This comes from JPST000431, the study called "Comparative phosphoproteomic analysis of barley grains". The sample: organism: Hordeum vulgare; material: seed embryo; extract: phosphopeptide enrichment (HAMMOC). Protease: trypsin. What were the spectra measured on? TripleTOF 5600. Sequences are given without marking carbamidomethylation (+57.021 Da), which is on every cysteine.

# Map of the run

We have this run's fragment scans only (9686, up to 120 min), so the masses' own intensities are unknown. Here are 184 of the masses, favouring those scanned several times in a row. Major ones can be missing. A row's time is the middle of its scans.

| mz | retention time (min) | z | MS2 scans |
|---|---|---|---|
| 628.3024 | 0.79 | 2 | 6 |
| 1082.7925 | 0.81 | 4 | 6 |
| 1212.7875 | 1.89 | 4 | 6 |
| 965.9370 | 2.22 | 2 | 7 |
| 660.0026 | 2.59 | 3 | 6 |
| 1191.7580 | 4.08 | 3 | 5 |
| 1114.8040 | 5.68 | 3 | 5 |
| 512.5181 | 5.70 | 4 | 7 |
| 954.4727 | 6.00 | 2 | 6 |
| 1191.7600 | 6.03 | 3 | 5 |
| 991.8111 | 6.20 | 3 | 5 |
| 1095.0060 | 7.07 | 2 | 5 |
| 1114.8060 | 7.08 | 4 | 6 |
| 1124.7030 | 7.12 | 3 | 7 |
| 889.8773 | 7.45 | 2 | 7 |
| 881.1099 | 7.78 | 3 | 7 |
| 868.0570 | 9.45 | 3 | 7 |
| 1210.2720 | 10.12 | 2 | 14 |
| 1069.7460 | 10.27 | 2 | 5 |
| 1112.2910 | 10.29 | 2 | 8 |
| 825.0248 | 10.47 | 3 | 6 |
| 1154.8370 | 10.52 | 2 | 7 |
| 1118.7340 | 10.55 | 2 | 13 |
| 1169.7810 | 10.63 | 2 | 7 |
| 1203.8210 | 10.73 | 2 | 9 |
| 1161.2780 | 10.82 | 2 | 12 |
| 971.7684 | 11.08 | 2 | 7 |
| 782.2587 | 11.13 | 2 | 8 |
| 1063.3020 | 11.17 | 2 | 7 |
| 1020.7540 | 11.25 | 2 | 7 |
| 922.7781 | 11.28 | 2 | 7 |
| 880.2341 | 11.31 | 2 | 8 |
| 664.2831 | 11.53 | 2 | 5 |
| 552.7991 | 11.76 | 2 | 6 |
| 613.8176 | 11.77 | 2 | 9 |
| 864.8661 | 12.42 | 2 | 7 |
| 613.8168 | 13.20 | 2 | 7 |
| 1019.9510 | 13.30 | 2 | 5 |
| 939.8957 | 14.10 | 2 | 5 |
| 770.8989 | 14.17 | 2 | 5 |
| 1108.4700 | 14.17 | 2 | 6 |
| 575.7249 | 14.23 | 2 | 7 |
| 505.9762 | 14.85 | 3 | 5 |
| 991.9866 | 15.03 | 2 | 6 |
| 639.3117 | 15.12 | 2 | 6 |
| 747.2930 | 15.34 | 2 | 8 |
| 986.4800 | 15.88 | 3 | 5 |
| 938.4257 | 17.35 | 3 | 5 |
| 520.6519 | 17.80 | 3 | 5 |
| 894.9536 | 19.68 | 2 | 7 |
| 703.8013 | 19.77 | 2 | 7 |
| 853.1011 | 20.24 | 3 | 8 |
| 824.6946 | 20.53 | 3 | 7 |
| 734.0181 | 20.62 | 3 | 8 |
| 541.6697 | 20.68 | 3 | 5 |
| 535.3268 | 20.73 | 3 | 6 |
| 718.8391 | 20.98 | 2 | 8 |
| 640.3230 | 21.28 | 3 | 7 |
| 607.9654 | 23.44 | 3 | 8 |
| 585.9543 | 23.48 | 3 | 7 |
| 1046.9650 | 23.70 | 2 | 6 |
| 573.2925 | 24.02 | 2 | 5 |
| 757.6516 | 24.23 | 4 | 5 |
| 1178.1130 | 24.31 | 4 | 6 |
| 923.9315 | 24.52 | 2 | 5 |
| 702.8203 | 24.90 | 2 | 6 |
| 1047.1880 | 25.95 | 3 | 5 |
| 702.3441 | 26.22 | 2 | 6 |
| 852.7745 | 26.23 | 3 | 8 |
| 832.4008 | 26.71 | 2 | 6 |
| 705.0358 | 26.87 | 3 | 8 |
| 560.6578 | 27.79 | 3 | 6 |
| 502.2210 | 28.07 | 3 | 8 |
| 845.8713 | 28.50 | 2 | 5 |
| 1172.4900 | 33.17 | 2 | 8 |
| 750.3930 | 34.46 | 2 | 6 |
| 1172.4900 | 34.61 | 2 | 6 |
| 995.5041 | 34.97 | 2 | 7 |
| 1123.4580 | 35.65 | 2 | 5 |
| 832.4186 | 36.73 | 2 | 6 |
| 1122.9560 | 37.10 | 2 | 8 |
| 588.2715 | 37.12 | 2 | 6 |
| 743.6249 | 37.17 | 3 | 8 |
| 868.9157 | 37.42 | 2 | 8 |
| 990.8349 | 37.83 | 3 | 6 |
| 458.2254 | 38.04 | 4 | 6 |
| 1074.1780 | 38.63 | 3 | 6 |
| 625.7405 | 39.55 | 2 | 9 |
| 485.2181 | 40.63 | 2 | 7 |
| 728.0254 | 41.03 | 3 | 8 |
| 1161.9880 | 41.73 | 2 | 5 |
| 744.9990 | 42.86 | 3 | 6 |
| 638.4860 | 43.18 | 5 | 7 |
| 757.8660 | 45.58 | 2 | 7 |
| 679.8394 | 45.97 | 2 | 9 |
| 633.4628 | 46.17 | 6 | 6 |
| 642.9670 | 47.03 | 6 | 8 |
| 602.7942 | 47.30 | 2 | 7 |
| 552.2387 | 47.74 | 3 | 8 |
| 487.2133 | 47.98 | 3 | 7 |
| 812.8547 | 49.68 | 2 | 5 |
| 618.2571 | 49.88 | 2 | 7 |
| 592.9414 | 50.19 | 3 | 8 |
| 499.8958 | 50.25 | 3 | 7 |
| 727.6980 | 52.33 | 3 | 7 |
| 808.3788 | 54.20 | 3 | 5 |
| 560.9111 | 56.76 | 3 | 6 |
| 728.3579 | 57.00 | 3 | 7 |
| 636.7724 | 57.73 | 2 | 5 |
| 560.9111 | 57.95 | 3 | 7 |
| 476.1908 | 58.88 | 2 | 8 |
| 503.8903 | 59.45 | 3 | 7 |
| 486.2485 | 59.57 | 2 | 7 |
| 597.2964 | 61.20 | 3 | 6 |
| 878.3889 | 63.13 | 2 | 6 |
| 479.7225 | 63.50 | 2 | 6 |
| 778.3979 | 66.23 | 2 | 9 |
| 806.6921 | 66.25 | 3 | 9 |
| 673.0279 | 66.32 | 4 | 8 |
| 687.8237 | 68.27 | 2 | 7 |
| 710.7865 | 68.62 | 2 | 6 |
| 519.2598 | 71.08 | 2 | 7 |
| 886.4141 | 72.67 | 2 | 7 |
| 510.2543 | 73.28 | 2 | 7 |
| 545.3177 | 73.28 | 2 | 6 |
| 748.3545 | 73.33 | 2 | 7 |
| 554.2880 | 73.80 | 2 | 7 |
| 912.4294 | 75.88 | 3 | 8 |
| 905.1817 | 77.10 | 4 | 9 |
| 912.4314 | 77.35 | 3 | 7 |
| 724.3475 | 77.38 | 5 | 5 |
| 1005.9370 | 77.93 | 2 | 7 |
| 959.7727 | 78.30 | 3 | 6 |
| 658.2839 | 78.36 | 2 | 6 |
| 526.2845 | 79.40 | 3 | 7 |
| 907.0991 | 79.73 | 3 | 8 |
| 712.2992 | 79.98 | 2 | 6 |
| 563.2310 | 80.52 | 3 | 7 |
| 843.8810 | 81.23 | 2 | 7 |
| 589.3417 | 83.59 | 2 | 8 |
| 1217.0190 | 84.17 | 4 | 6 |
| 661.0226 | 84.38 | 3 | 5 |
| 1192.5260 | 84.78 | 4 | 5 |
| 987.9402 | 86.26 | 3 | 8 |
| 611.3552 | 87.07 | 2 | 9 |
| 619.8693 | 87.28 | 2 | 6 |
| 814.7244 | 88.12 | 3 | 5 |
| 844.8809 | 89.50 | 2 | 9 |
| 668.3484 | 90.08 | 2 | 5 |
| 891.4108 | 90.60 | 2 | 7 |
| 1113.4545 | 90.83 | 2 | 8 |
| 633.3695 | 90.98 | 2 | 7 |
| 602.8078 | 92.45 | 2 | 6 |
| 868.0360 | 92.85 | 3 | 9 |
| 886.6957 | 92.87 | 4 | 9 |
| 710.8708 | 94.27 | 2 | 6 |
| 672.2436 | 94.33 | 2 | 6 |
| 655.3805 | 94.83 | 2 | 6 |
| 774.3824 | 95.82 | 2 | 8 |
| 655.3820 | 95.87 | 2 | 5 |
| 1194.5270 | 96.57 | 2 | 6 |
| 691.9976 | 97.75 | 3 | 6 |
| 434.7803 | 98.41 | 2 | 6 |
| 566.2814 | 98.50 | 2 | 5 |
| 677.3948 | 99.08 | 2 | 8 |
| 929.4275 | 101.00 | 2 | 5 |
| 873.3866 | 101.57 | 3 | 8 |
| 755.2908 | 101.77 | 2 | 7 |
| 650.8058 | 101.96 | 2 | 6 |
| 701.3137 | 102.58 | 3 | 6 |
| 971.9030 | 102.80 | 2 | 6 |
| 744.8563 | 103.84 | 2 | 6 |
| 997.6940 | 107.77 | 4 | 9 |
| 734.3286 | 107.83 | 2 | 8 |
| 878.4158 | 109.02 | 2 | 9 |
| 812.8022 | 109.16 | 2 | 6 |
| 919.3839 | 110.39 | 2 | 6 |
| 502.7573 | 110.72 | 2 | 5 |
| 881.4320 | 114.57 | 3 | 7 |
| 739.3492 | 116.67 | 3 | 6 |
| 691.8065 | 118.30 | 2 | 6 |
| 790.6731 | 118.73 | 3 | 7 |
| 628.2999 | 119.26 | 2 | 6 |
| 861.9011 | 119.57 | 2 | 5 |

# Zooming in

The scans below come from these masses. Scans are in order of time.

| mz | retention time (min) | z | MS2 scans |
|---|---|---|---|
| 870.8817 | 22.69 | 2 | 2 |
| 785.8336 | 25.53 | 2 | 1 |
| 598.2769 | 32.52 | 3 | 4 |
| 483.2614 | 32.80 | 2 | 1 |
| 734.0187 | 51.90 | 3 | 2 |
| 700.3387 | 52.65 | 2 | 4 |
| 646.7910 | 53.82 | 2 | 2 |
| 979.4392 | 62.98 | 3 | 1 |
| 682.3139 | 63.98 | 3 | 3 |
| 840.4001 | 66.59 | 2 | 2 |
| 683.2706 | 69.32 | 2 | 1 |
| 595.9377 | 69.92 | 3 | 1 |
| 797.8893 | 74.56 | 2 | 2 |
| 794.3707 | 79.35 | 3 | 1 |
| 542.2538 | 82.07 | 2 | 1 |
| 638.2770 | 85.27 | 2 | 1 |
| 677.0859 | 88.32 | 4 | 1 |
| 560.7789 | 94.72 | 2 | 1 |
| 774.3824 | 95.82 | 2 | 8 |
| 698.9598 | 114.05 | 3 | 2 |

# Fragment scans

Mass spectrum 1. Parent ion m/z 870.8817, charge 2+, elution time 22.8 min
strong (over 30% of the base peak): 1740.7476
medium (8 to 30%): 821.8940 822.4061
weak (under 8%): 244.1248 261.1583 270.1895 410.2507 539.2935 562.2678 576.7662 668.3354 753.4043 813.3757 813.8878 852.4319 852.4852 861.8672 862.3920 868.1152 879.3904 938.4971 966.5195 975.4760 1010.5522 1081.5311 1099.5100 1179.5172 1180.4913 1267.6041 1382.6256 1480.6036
Ion assignments: 244.1248 y2-NH3; 261.1583 y2; 270.1895 b2; 410.2507 b4-H3PO4; 539.2935 b5-H3PO4; 562.2678 y4; 668.3354 b6-H3PO4; 821.8940 precursor-H3PO4^2; 861.8672 precursor-H2O^2; 879.3904 b7; 966.5195 b9-H3PO4; 1081.5311 b10-H3PO4; 1179.5172 b10; 1267.6041 b11-H3PO4; 1382.6256 b12-H3PO4; 1480.6036 b12
Assignment: RLAS[+79.9663]EELANDWDNK
How sure: confident, 99%

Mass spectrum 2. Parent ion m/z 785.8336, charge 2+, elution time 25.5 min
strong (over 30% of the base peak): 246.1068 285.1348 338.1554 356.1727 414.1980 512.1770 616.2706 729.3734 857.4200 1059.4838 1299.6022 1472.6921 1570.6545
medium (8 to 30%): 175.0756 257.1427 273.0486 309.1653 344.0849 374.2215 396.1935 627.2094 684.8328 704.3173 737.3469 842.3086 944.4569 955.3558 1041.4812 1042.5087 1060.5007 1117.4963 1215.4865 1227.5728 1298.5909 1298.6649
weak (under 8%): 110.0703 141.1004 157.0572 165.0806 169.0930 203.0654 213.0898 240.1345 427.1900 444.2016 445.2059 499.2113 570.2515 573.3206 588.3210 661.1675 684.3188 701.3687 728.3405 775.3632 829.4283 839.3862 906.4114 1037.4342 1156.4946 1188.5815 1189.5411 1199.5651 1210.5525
Ion assignments: 110.0703 imm(H); 203.0654 int. SD; 240.1345 int. PAA; 246.1068 y3-H3PO4; 257.1427 a2; 273.0486 y2; 285.1348 b2; 338.1554 b3-H2O; 344.0849 y3; 356.1727 b3; 414.1980 y5-H3PO4; 512.1770 y5; 570.2515 b10-NH3^2; 627.2094 y6; 684.3188 b13-H3PO4^2; 729.3734 b6; 842.3086 y8; 857.4200 b7; 944.4569 b8; 1041.4812 b9-H2O; 1059.4838 b9; 1117.4963 y11-H3PO4; 1210.5525 b11-NH3; 1215.4865 y11; 1227.5728 b11; 1298.5909 b12; 1570.6545 precursor
Assignment: HFAPYLQSDPAAS[+79.9663]S
How sure: confident, 98%

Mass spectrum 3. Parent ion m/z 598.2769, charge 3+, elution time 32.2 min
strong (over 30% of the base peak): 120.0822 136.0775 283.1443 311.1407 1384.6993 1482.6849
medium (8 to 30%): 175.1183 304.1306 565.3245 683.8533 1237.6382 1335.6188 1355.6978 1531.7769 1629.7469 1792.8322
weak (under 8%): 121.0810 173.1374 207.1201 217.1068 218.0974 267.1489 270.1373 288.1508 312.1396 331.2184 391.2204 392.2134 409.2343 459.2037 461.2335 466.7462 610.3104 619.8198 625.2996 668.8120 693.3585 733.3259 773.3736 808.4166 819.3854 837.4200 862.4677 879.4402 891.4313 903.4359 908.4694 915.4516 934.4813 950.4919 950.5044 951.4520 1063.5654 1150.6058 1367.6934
Ion assignments: 120.0822 imm(F); 136.0775 imm(Y); 175.1183 y1; 283.1443 a2; 311.1407 b2; 331.2184 y2; 391.2204 int. PHR; 565.3245 y4; 733.3259 y13-NH3^2; 808.4166 y7-H3PO4; 879.4402 y8-H3PO4; 950.4919 y9-H3PO4; 1063.5654 y10-H3PO4; 1150.6058 y11-H3PO4; 1237.6382 y12-H3PO4; 1335.6188 y12; 1384.6993 y13-H3PO4; 1482.6849 y13; 1531.7769 y14-H3PO4; 1629.7469 y14
Assignment: YFFSSLAASSS[+79.9663]PHRR
How sure: likely, 70%
Could also be: YFFSSLAASS[+79.9663]SPHRR, unlikely, 10%; YFFSSLAAS[+79.9663]SSPHRR, unlikely, 10%

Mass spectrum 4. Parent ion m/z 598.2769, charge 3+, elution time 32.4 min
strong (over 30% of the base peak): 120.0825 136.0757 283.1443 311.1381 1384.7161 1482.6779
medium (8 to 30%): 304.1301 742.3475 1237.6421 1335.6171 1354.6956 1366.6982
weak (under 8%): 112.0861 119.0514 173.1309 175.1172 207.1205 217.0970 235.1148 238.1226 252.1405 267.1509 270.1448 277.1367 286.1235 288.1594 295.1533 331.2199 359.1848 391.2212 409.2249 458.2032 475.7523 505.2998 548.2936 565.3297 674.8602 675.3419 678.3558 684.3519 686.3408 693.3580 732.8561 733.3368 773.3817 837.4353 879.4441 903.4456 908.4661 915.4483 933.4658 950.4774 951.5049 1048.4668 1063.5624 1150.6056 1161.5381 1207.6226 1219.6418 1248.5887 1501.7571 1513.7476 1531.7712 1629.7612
Ion assignments: 112.0861 imm(R-NH3); 120.0825 imm(F); 136.0757 imm(Y); 175.1172 y1; 283.1443 a2; 311.1381 b2; 331.2199 y2; 391.2212 int. PHR; 458.2032 b3; 475.7523 y9-H3PO4^2; 565.3297 y4; 733.3368 y13-NH3^2; 879.4441 y8-H3PO4; 950.4774 y9-H3PO4; 1048.4668 y9; 1063.5624 y10-H3PO4; 1150.6056 y11-H3PO4; 1161.5381 y10; 1237.6421 y12-H3PO4; 1248.5887 y11; 1335.6171 y12; 1384.7161 y13-H3PO4; 1482.6779 y13; 1531.7712 y14-H3PO4; 1629.7612 y14
Assignment: YFFSSLAASSS[+79.9663]PHRR
How sure: likely, 70%
Could also be: YFFSSLAASS[+79.9663]SPHRR, unlikely, 15%; YFFSSLAAS[+79.9663]SSPHRR, unlikely, 15%

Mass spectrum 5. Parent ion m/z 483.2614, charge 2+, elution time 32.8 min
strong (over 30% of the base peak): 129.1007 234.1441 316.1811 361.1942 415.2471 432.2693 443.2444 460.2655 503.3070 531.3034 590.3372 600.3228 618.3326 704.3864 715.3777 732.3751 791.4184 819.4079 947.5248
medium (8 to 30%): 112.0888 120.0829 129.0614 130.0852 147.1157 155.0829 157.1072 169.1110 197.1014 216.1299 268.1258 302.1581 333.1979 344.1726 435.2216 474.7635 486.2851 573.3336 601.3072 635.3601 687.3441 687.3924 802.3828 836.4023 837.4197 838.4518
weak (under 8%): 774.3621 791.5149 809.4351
Ion assignments: 120.0829 imm(F); 129.1007 y1-H2O; 130.0852 y1-NH3; 147.1157 y1; 197.1014 b2-NH3; 234.1441 y2; 333.1979 a3; 344.1726 b3-NH3; 361.1942 b3; 432.2693 a4; 435.2216 y4; 443.2444 b4-NH3; 460.2655 b4; 503.3070 a5; 531.3034 b5; 590.3372 a6; 600.3228 b6-H2O; 601.3072 b6-NH3; 618.3326 b6; 704.3864 a7; 732.3751 b7; 791.4184 a8; 802.3828 b8-NH3; 819.4079 b8
Assignment: RGFVASNSK
How sure: confident, 99%

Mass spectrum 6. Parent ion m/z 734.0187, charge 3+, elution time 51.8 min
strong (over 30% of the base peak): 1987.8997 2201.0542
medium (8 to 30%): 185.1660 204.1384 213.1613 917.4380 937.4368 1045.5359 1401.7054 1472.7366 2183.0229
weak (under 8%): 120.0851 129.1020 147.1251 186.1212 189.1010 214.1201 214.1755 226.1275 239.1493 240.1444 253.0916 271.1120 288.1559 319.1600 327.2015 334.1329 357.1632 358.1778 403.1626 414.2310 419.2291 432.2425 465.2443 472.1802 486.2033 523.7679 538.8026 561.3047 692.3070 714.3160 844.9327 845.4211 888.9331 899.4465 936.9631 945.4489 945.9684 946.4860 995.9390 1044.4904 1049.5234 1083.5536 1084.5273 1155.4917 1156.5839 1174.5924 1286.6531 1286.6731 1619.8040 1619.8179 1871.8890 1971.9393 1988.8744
Ion assignments: 129.1020 y1-H2O; 185.1660 a2; 186.1212 y2-H2O; 213.1613 b2; 214.1201 int. VN; 319.1600 y3; 327.2015 b3; 414.2310 b4; 432.2425 y4; 486.2033 int. PQME; 844.9327 y15-H3PO4^2; 899.4465 y8-H2O; 917.4380 y8; 937.4368 y16^2; 945.4489 y17-H3PO4^2; 1045.5359 y9; 1155.4917 b10; 1156.5839 y10-NH3; 1286.6731 y11; 1401.7054 y12; 1472.7366 y13; 1619.8040 y14; 1987.8997 y17
Assignment: LVNSS[+79.9663]FADLQKPQMELDGK
How sure: likely, 65%
Could also be: LVNS[+79.9663]SFADLQKPQMELDGK, unlikely, 30%

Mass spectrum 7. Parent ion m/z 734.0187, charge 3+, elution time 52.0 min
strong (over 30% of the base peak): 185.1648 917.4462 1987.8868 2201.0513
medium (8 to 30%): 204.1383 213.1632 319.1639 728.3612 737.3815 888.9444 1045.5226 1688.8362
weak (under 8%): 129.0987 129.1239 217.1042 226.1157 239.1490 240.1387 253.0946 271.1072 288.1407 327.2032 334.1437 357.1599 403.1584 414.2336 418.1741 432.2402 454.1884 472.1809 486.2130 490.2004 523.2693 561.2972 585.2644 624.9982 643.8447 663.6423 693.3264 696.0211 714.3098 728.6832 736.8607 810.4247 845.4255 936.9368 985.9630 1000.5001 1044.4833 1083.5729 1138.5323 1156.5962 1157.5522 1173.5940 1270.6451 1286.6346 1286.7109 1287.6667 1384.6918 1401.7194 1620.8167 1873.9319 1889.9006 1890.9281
Ion assignments: 185.1648 a2; 204.1383 y2; 213.1632 b2; 319.1639 y3; 327.2032 b3; 357.1599 int. PQM; 414.2336 b4; 432.2402 y4; 523.2693 y9^2; 561.2972 y5; 643.8447 y11^2; 714.3098 int. PQMELD; 728.3612 y13-NH3^2; 736.8607 y13^2; 810.4247 y14^2; 917.4462 y8; 1045.5226 y9; 1173.5940 y10; 1384.6918 y12-NH3; 1401.7194 y12; 1688.8362 y15-H3PO4; 1889.9006 y17-H3PO4; 1987.8868 y17
Assignment: LVNSS[+79.9663]FADLQKPQMELDGK
How sure: likely, 75%
Could also be: LVNS[+79.9663]SFADLQKPQMELDGK, unlikely, 20%

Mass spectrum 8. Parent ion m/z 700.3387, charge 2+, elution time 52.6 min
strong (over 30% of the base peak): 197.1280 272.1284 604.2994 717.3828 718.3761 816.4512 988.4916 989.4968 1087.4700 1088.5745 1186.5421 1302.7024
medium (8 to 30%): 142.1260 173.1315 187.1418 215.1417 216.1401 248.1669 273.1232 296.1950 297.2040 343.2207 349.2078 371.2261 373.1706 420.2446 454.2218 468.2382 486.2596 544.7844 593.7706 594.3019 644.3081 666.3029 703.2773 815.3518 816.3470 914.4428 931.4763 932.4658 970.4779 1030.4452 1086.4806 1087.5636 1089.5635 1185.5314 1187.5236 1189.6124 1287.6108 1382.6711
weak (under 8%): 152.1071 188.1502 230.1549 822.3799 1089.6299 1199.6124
Ion assignments: 187.1418 a2; 197.1280 b2-H2O; 215.1417 b2; 296.1950 b3-H2O; 349.2078 y3; 371.2261 b4; 373.1706 int. TVGD; 420.2446 y4; 468.2382 b5-H2O; 486.2596 b5; 604.2994 y6-H3PO4; 717.3828 y7-H3PO4; 815.3518 y7; 816.4512 y8-H3PO4; 931.4763 y9-H3PO4; 988.4916 y10-H3PO4; 1086.4806 y10; 1087.5636 y11-H3PO4; 1185.5314 y11
Assignment: ITVGDVLS[+79.9663]DATTK
How sure: confident, 98%

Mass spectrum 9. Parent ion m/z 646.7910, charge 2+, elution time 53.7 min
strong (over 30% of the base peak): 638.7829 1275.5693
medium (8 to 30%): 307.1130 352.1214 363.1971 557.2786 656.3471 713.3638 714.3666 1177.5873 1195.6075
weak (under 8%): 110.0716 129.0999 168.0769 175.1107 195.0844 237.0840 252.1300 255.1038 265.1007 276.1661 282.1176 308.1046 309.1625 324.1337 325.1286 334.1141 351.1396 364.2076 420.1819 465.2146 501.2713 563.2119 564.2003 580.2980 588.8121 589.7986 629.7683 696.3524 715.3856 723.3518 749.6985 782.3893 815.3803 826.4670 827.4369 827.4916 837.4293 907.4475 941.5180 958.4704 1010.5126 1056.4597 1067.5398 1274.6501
Ion assignments: 110.0716 imm(H); 168.0769 b2-H2O; 276.1661 y2; 363.1971 y3; 557.2786 y5; 656.3471 y6; 713.3638 y7
Assignment: QGS[+79.9663]NLGVGHSTR
How sure: confident, 99%

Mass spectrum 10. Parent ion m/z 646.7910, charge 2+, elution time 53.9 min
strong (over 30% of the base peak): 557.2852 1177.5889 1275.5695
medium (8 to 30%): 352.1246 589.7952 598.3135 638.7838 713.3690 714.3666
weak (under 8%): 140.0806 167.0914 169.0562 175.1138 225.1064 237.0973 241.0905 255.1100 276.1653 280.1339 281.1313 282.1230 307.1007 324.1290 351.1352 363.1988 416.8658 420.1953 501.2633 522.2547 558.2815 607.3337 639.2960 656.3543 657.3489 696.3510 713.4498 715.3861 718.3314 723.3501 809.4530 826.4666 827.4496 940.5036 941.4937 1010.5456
Same precursor as scan 9 and at about the same time. Recurring here: that scan's y2, y3, y5, y6 and y7.
Ion assignments: 255.1100 b3-H3PO4; 276.1653 y2; 363.1988 y3; 557.2852 y5; 656.3543 y6; 696.3510 y7-NH3; 713.3690 y7; 826.4666 y8; 940.5036 y9
Assignment: QGS[+79.9663]NLGVGHSTR
How sure: confident, 99%

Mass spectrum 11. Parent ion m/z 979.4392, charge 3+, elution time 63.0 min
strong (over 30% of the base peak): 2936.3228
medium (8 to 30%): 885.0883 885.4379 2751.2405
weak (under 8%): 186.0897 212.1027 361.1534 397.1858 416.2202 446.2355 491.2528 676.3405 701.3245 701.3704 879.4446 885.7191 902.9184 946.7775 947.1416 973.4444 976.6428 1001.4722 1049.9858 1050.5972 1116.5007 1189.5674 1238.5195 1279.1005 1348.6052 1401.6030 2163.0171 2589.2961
Ion assignments: 186.0897 b2; 397.1858 b5; 676.3405 b8-H3PO4; 902.9184 y18^2; 946.7775 precursor-H3PO4^3; 973.4444 precursor-H2O^3; 1116.5007 y23-H3PO4^2; 1348.6052 y14; 2163.0171 y22; 2751.2405 y28; 2936.3228 precursor
Assignment: NAPGGPLS[+79.9663]PGGFSVNRPGTGGM[+15.9949]M[+15.9949]PGMPGAR
How sure: unlikely, 25%
Could also be: NAPGGPLS[+79.9663]PGGFSVNRPGTGGMM[+15.9949]PGM[+15.9949]PGAR, unlikely, 20%; NAPGGPLS[+79.9663]PGGFSVNRPGTGGM[+15.9949]MPGM[+15.9949]PGAR, unlikely, 15%

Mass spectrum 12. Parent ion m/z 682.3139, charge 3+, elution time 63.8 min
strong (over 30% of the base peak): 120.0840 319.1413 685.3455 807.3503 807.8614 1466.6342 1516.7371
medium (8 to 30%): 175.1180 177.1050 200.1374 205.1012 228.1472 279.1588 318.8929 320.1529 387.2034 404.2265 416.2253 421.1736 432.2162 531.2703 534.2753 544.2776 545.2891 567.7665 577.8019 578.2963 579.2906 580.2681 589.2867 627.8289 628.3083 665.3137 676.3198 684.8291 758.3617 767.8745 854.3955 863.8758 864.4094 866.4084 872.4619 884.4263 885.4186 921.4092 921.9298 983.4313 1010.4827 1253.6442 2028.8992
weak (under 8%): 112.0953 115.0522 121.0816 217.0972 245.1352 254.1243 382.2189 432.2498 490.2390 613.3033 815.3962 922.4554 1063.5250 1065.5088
Ion assignments: 175.1180 y1; 177.1050 a2; 205.1012 b2; 319.1413 b3; 404.2265 a4; 416.2253 y4; 432.2162 b4; 544.2776 y6; 579.2906 b5; 613.3033 y7-H3PO4; 676.3198 y13^2; 684.8291 y14-H3PO4^2; 758.3617 y15-H3PO4^2; 807.3503 y15^2; 884.4263 y10-H3PO4; 1063.5250 b9; 1253.6442 y13-H3PO4; 1466.6342 y14
Assignment: GFNLFDVNRPSSS[+79.9663]GAGPSR
How sure: likely, 75%
Could also be: GFNLFDVNRPSS[+79.9663]SGAGPSR, unlikely, 15%; GFNLFDVNRPS[+79.9663]SSGAGPSR, unlikely, 10%

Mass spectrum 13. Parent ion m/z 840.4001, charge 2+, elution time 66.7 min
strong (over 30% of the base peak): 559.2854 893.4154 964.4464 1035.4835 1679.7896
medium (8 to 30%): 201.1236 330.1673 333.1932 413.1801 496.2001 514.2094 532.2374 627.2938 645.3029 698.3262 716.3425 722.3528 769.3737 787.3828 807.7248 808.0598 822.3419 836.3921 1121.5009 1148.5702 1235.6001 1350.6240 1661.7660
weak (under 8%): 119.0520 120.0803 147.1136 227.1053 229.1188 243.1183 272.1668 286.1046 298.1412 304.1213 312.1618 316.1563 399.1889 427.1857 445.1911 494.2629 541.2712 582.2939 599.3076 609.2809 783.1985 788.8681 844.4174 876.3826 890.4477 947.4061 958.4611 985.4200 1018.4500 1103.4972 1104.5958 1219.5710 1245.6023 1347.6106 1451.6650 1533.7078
Ion assignments: 147.1136 y1; 201.1236 a2; 229.1188 b2; 330.1673 b3; 333.1932 y2; 413.1801 int. PEW; 427.1857 b4-H2O; 445.1911 b4; 514.2094 b5-H2O; 541.2712 y4-H2O; 559.2854 y4; 627.2938 b6-H2O; 645.3029 b6; 698.3262 b7-H2O; 716.3425 b7; 722.3528 y5; 769.3737 b8-H2O; 787.3828 b8; 836.3921 y6; 844.4174 b9; 876.3826 y7-NH3; 893.4154 y7; 958.4611 b10; 964.4464 y8; 1018.4500 y9-NH3; 1035.4835 y9; 1103.4972 b11-H2O; 1121.5009 b11; 1148.5702 y10; 1235.6001 y11; 1347.6106 b13; 1350.6240 y12; 1451.6650 y13; 1533.7078 b14; 1679.7896 precursor
Assignment: DLTDSIAAGNYPEWK
How sure: confident, 99%

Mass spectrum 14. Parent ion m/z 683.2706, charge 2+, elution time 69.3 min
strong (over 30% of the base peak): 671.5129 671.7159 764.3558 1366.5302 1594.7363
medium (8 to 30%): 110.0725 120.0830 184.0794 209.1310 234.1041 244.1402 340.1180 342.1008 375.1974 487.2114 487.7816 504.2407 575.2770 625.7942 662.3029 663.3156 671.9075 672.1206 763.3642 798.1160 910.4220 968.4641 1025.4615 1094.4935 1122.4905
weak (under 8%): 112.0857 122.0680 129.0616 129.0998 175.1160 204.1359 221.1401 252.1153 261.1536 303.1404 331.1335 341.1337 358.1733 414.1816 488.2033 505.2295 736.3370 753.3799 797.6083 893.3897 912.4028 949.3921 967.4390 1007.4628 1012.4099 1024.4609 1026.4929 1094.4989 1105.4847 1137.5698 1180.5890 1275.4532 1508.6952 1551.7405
Ion assignments: 120.0830 imm(F); 204.1359 y2; 261.1536 y3; 358.1733 y4-NH3; 375.1974 y4; 487.2114 y5-NH3; 504.2407 y5; 575.2770 y6; 662.3029 y7; 763.3642 y8; 893.3897 y9-NH3; 910.4220 y9; 967.4390 y10; 1007.4628 y11-NH3; 1024.4609 y11; 1094.4935 y12-NH3
Assignment: SS[+79.9663]SGGFTSAENGGK
How sure: possible, 45%
Could also be: S[+79.9663]SSGGFTSAENGGK, unlikely, 30%; SSS[+79.9663]GGFTSAENGGK, unlikely, 25%

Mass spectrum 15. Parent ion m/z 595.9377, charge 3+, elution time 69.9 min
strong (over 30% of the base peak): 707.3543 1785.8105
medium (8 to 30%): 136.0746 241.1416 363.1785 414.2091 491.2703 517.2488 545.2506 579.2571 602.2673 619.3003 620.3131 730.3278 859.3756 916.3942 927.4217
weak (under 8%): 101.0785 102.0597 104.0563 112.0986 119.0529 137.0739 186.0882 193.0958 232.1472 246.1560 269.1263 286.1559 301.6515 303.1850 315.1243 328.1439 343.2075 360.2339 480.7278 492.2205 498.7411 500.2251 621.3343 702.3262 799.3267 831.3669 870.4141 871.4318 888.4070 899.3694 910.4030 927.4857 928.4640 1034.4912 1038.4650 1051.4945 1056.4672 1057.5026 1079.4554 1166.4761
Ion assignments: 136.0746 imm(Y); 186.0882 int. GQ; 269.1263 b2-NH3; 286.1559 b2; 343.2075 y3-NH3; 360.2339 y3; 414.2091 b3; 491.2703 y4; 545.2506 b4; 602.2673 b5; 620.3131 y5; 707.3543 y6; 730.3278 b6; 859.3756 b7; 870.4141 y7; 899.3694 b8-NH3; 910.4030 y8-NH3; 916.3942 b8; 927.4217 y8; 1038.4650 y9-H2O; 1056.4672 y9; 1079.4554 b9; 1166.4761 b10
Assignment: REQMGQEGYSEMGRK
How sure: confident, 99%

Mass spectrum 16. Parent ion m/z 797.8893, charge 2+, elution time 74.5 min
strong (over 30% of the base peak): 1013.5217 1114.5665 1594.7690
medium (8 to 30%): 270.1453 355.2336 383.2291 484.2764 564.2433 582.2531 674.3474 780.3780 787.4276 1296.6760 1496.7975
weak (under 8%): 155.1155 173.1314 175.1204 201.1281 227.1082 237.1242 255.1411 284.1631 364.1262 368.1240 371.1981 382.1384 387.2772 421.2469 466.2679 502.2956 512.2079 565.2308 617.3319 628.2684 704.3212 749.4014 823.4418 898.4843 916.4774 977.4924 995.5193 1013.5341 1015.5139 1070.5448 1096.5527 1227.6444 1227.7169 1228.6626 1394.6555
Ion assignments: 173.1314 a2; 175.1204 y1; 270.1453 b3-H3PO4; 364.1262 int. S[+79.9663]IT-H2O; 368.1240 b3; 382.1384 int. S[+79.9663]IT; 383.2291 b4-H3PO4; 387.2772 y3; 484.2764 b5-H3PO4; 502.2956 y4; 564.2433 b5-H2O; 582.2531 b5; 617.3319 y5; 674.3474 y6; 787.4276 y7; 823.4418 b8-H3PO4; 916.4774 y8; 995.5193 b10-H3PO4; 1013.5217 y9; 1096.5527 y10-H2O; 1114.5665 y10; 1227.6444 y11; 1296.6760 y12-H3PO4; 1394.6555 y12; 1594.7690 precursor
Assignment: SIS[+79.9663]ITPEIGDDIVR
How sure: probable, 95%

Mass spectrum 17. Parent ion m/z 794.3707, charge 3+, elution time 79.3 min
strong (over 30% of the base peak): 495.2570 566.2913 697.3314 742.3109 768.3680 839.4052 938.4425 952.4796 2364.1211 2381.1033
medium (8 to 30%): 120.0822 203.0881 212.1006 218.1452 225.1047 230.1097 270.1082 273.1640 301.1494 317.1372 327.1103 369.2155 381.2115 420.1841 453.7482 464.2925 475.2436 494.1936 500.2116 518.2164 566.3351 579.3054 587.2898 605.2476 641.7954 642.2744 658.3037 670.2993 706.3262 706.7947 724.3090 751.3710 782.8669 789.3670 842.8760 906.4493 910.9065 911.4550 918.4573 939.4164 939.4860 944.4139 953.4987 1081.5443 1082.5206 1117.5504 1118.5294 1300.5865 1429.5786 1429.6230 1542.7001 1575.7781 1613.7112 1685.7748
Ion assignments: 120.0822 imm(F); 270.1082 int. PGD; 381.2115 y3; 420.1841 b8^2; 494.1936 b5; 495.2570 y4; 566.2913 y5; 697.3314 y6; 724.3090 b7-H2O; 742.3109 b7; 768.3680 y7; 839.4052 y8; 842.8760 b16^2; 938.4425 b9; 952.4796 y9; 1081.5443 y10; 1300.5865 b12; 1429.6230 b13; 1542.7001 b14; 1613.7112 b15
Assignment: SHPGDFTPVCTTELAAMANYAK
How sure: confident, 99%

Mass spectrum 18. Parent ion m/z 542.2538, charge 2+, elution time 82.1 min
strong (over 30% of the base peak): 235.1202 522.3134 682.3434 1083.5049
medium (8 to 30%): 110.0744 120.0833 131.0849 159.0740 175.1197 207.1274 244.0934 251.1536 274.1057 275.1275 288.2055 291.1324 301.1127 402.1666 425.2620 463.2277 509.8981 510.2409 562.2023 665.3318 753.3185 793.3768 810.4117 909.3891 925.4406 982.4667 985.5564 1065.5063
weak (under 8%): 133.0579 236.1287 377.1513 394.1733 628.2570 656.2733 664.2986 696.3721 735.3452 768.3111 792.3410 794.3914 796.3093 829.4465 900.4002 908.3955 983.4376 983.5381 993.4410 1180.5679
Ion assignments: 110.0744 imm(H); 131.0849 a2; 159.0740 b2; 175.1197 y1; 207.1274 int. PH-CO; 235.1202 int. PH; 244.0934 int. DQ; 251.1536 int. HL; 274.1057 b3; 288.2055 y2; 402.1666 b4; 425.2620 y3; 463.2277 y7^2; 522.3134 y4; 562.2023 b5; 665.3318 y5-NH3; 682.3434 y5; 768.3111 a7; 793.3768 y6-NH3; 796.3093 b7; 810.4117 y6; 908.3955 y7-NH3; 909.3891 b8; 925.4406 y7; 982.4667 y8; 1083.5049 precursor
Assignment: TGDQCPHLR
How sure: confident, 99%

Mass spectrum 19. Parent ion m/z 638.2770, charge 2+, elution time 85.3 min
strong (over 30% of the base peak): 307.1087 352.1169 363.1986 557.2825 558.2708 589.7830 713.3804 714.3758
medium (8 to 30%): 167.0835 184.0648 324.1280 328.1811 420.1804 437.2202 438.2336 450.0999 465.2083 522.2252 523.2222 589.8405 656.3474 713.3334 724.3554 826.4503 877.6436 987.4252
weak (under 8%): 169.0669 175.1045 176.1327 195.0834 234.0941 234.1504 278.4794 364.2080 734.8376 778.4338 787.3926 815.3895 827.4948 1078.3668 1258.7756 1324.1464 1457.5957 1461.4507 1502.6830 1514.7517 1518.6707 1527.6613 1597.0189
Compared with scan 9, this peptide measures about 17.03 Da lighter. Shared peaks include that scan's y3, y5, y6 and y7.
Ion assignments: 363.1986 y3; 450.0999 b4; 465.2083 b5-H3PO4; 522.2252 b6-H3PO4; 557.2825 y5; 656.3474 y6; 713.3804 y7; 815.3895 b9-H3PO4; 826.4503 y8
Assignment: [-17.0265]-QGS[+79.9663]NLGVGHSTR
How sure: probable, 90%

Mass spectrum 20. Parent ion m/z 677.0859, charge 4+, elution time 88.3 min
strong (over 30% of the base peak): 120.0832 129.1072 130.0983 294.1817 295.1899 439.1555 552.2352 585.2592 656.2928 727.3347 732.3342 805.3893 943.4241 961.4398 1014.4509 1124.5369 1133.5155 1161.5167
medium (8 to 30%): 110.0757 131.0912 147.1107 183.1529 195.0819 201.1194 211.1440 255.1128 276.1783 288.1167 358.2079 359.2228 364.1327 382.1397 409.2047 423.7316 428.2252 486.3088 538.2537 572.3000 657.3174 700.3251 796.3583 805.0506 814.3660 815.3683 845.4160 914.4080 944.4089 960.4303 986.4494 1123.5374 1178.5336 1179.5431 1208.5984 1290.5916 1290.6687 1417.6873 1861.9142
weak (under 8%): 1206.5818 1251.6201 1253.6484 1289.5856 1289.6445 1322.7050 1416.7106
Ion assignments: 120.0832 imm(F); 147.1107 y1; 255.1128 b2-NH3; 288.1167 int. SEA; 294.1817 y2; 409.2047 y3; 439.1555 int. GHED; 486.3088 int. FKPL; 538.2537 y4; 585.2592 b5; 656.2928 b6; 727.3347 b7; 732.3342 y6; 796.3583 b8-H2O; 814.3660 b8; 845.4160 y7; 943.4241 b9; 960.4303 y8; 986.4494 a10; 1014.4509 b10; 1133.5155 a11; 1161.5167 b11; 1206.5818 y10; 1208.5984 y22-H2O^2; 1416.7106 y12
Assignment: DRPSEAASEAFKPLFVDIGHEDFK
How sure: confident, 99%

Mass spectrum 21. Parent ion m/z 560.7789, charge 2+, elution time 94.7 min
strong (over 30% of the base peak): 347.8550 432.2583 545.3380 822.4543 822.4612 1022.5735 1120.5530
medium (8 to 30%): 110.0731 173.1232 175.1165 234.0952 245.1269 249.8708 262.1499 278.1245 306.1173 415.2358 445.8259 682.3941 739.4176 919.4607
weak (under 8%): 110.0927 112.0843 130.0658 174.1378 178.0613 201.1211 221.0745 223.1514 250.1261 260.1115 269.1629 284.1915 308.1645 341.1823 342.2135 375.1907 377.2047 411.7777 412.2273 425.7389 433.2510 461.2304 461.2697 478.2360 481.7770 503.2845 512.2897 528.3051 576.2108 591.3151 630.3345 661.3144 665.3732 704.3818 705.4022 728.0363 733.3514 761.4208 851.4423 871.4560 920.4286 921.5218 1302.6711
Ion assignments: 110.0731 imm(H); 175.1165 y1; 201.1211 b2; 245.1269 y2-NH3; 262.1499 y2; 341.1823 b4-H3PO4; 432.2583 y4; 461.2697 y9-H3PO4^2; 478.2360 b5-H3PO4; 528.3051 y5-NH3; 545.3380 y5; 576.2108 b5; 591.3151 b6-H3PO4; 665.3732 y6-NH3; 682.3941 y6; 739.4176 y7; 761.4208 b8-H3PO4; 822.4612 y8-H3PO4; 920.4286 y8; 921.5218 y9-H3PO4
Assignment: TVT[+79.9663]GHLGISR
How sure: confident, 99%

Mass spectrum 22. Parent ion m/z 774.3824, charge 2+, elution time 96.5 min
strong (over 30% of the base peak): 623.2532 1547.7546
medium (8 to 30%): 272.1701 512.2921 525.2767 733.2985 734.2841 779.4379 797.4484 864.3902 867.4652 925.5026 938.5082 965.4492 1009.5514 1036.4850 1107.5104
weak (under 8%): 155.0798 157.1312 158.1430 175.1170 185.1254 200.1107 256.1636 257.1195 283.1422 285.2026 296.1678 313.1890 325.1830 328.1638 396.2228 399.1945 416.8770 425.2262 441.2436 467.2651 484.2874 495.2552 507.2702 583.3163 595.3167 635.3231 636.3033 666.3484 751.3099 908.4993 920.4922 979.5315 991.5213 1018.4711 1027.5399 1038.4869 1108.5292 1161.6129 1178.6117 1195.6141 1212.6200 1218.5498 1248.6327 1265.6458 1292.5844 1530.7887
Ion assignments: 157.1312 a2; 175.1170 y1; 185.1254 b2; 256.1636 b3; 272.1701 y2; 313.1890 b4; 441.2436 b5; 495.2552 b6-NH3; 525.2767 y5-H3PO4; 583.3163 b7; 623.2532 y5; 666.3484 b8-H2O; 733.2985 y6-H2O; 734.2841 y6-NH3; 751.3099 y6; 779.4379 b9-H2O; 797.4484 b9; 864.3902 y7; 867.4652 y8-H3PO4; 925.5026 b10; 938.5082 y9-H3PO4; 965.4492 y8; 1009.5514 y10-H3PO4; 1018.4711 y9-H2O; 1036.4850 y9; 1107.5104 y10; 1178.6117 b13-H3PO4; 1218.5498 y11-NH3; 1265.6458 y13-H3PO4; 1292.5844 y12; 1547.7546 precursor
Assignment: LAAGQAATIQPSS[+79.9663]PR
How sure: probable, 90%
Could also be: LAAGQAATIQPS[+79.9663]SPR, unlikely, 10%

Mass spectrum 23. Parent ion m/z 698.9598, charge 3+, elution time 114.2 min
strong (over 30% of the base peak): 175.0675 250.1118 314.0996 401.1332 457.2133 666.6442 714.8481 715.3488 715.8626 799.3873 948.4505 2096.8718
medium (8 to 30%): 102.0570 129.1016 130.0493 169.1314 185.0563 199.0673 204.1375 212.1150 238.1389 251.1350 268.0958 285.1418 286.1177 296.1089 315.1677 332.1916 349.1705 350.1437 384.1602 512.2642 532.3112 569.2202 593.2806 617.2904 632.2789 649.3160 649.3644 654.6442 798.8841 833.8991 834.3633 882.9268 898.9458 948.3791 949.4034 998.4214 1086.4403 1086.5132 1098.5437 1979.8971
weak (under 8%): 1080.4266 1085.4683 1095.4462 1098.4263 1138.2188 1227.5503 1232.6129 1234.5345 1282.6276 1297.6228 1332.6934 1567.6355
Ion assignments: 129.1016 y1-H2O; 185.0563 b2-H3PO4; 204.1375 y2; 314.0996 b3-H3PO4; 315.1677 y3-NH3; 332.1916 y3; 401.1332 b4-H3PO4; 532.3112 y5; 569.2202 b6-H3PO4; 714.8481 y13^2; 798.8841 y15^2; 833.8991 y16-NH3^2; 1085.4683 y10
Assignment: DS[+79.9663]ESPAPVFHGEDDTVQGK
How sure: possible, 50%
Could also be: DSES[+79.9663]PAPVFHGEDDTVQGK, unlikely, 35%

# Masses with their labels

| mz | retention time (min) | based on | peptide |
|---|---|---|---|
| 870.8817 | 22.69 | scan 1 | RLAS[+79.9663]EELANDWDNK |
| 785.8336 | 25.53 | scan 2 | HFAPYLQSDPAAS[+79.9663]S |
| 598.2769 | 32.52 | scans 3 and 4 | YFFSSLAASSS[+79.9663]PHRR (site uncertain) |
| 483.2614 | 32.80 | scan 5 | RGFVASNSK |
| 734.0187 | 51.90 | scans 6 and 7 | LVNSS[+79.9663]FADLQKPQMELDGK (site uncertain) |
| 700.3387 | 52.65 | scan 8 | ITVGDVLS[+79.9663]DATTK |
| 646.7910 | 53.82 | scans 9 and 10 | QGS[+79.9663]NLGVGHSTR |
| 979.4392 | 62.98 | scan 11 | NAPGGPLS[+79.9663]PGGFSVNRPGTGGM[+15.9949]M[+15.9949]PGMPGAR (only a guess) |
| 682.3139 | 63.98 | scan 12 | GFNLFDVNRPSSS[+79.9663]GAGPSR (site uncertain) |
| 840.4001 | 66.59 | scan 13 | DLTDSIAAGNYPEWK |
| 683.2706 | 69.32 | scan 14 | SS[+79.9663]SGGFTSAENGGK (site uncertain) |
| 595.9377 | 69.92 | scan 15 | REQMGQEGYSEMGRK |
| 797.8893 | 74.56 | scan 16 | SIS[+79.9663]ITPEIGDDIVR |
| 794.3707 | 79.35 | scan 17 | SHPGDFTPVCTTELAAMANYAK |
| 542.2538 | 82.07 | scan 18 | TGDQCPHLR |
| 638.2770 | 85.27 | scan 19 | [-17.0265]-QGS[+79.9663]NLGVGHSTR |
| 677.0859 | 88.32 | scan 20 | DRPSEAASEAFKPLFVDIGHEDFK |
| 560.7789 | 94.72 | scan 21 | TVT[+79.9663]GHLGISR |
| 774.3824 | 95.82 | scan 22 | LAAGQAATIQPSS[+79.9663]PR (site uncertain) |
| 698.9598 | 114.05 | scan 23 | DS[+79.9663]ESPAPVFHGEDDTVQGK (site uncertain) |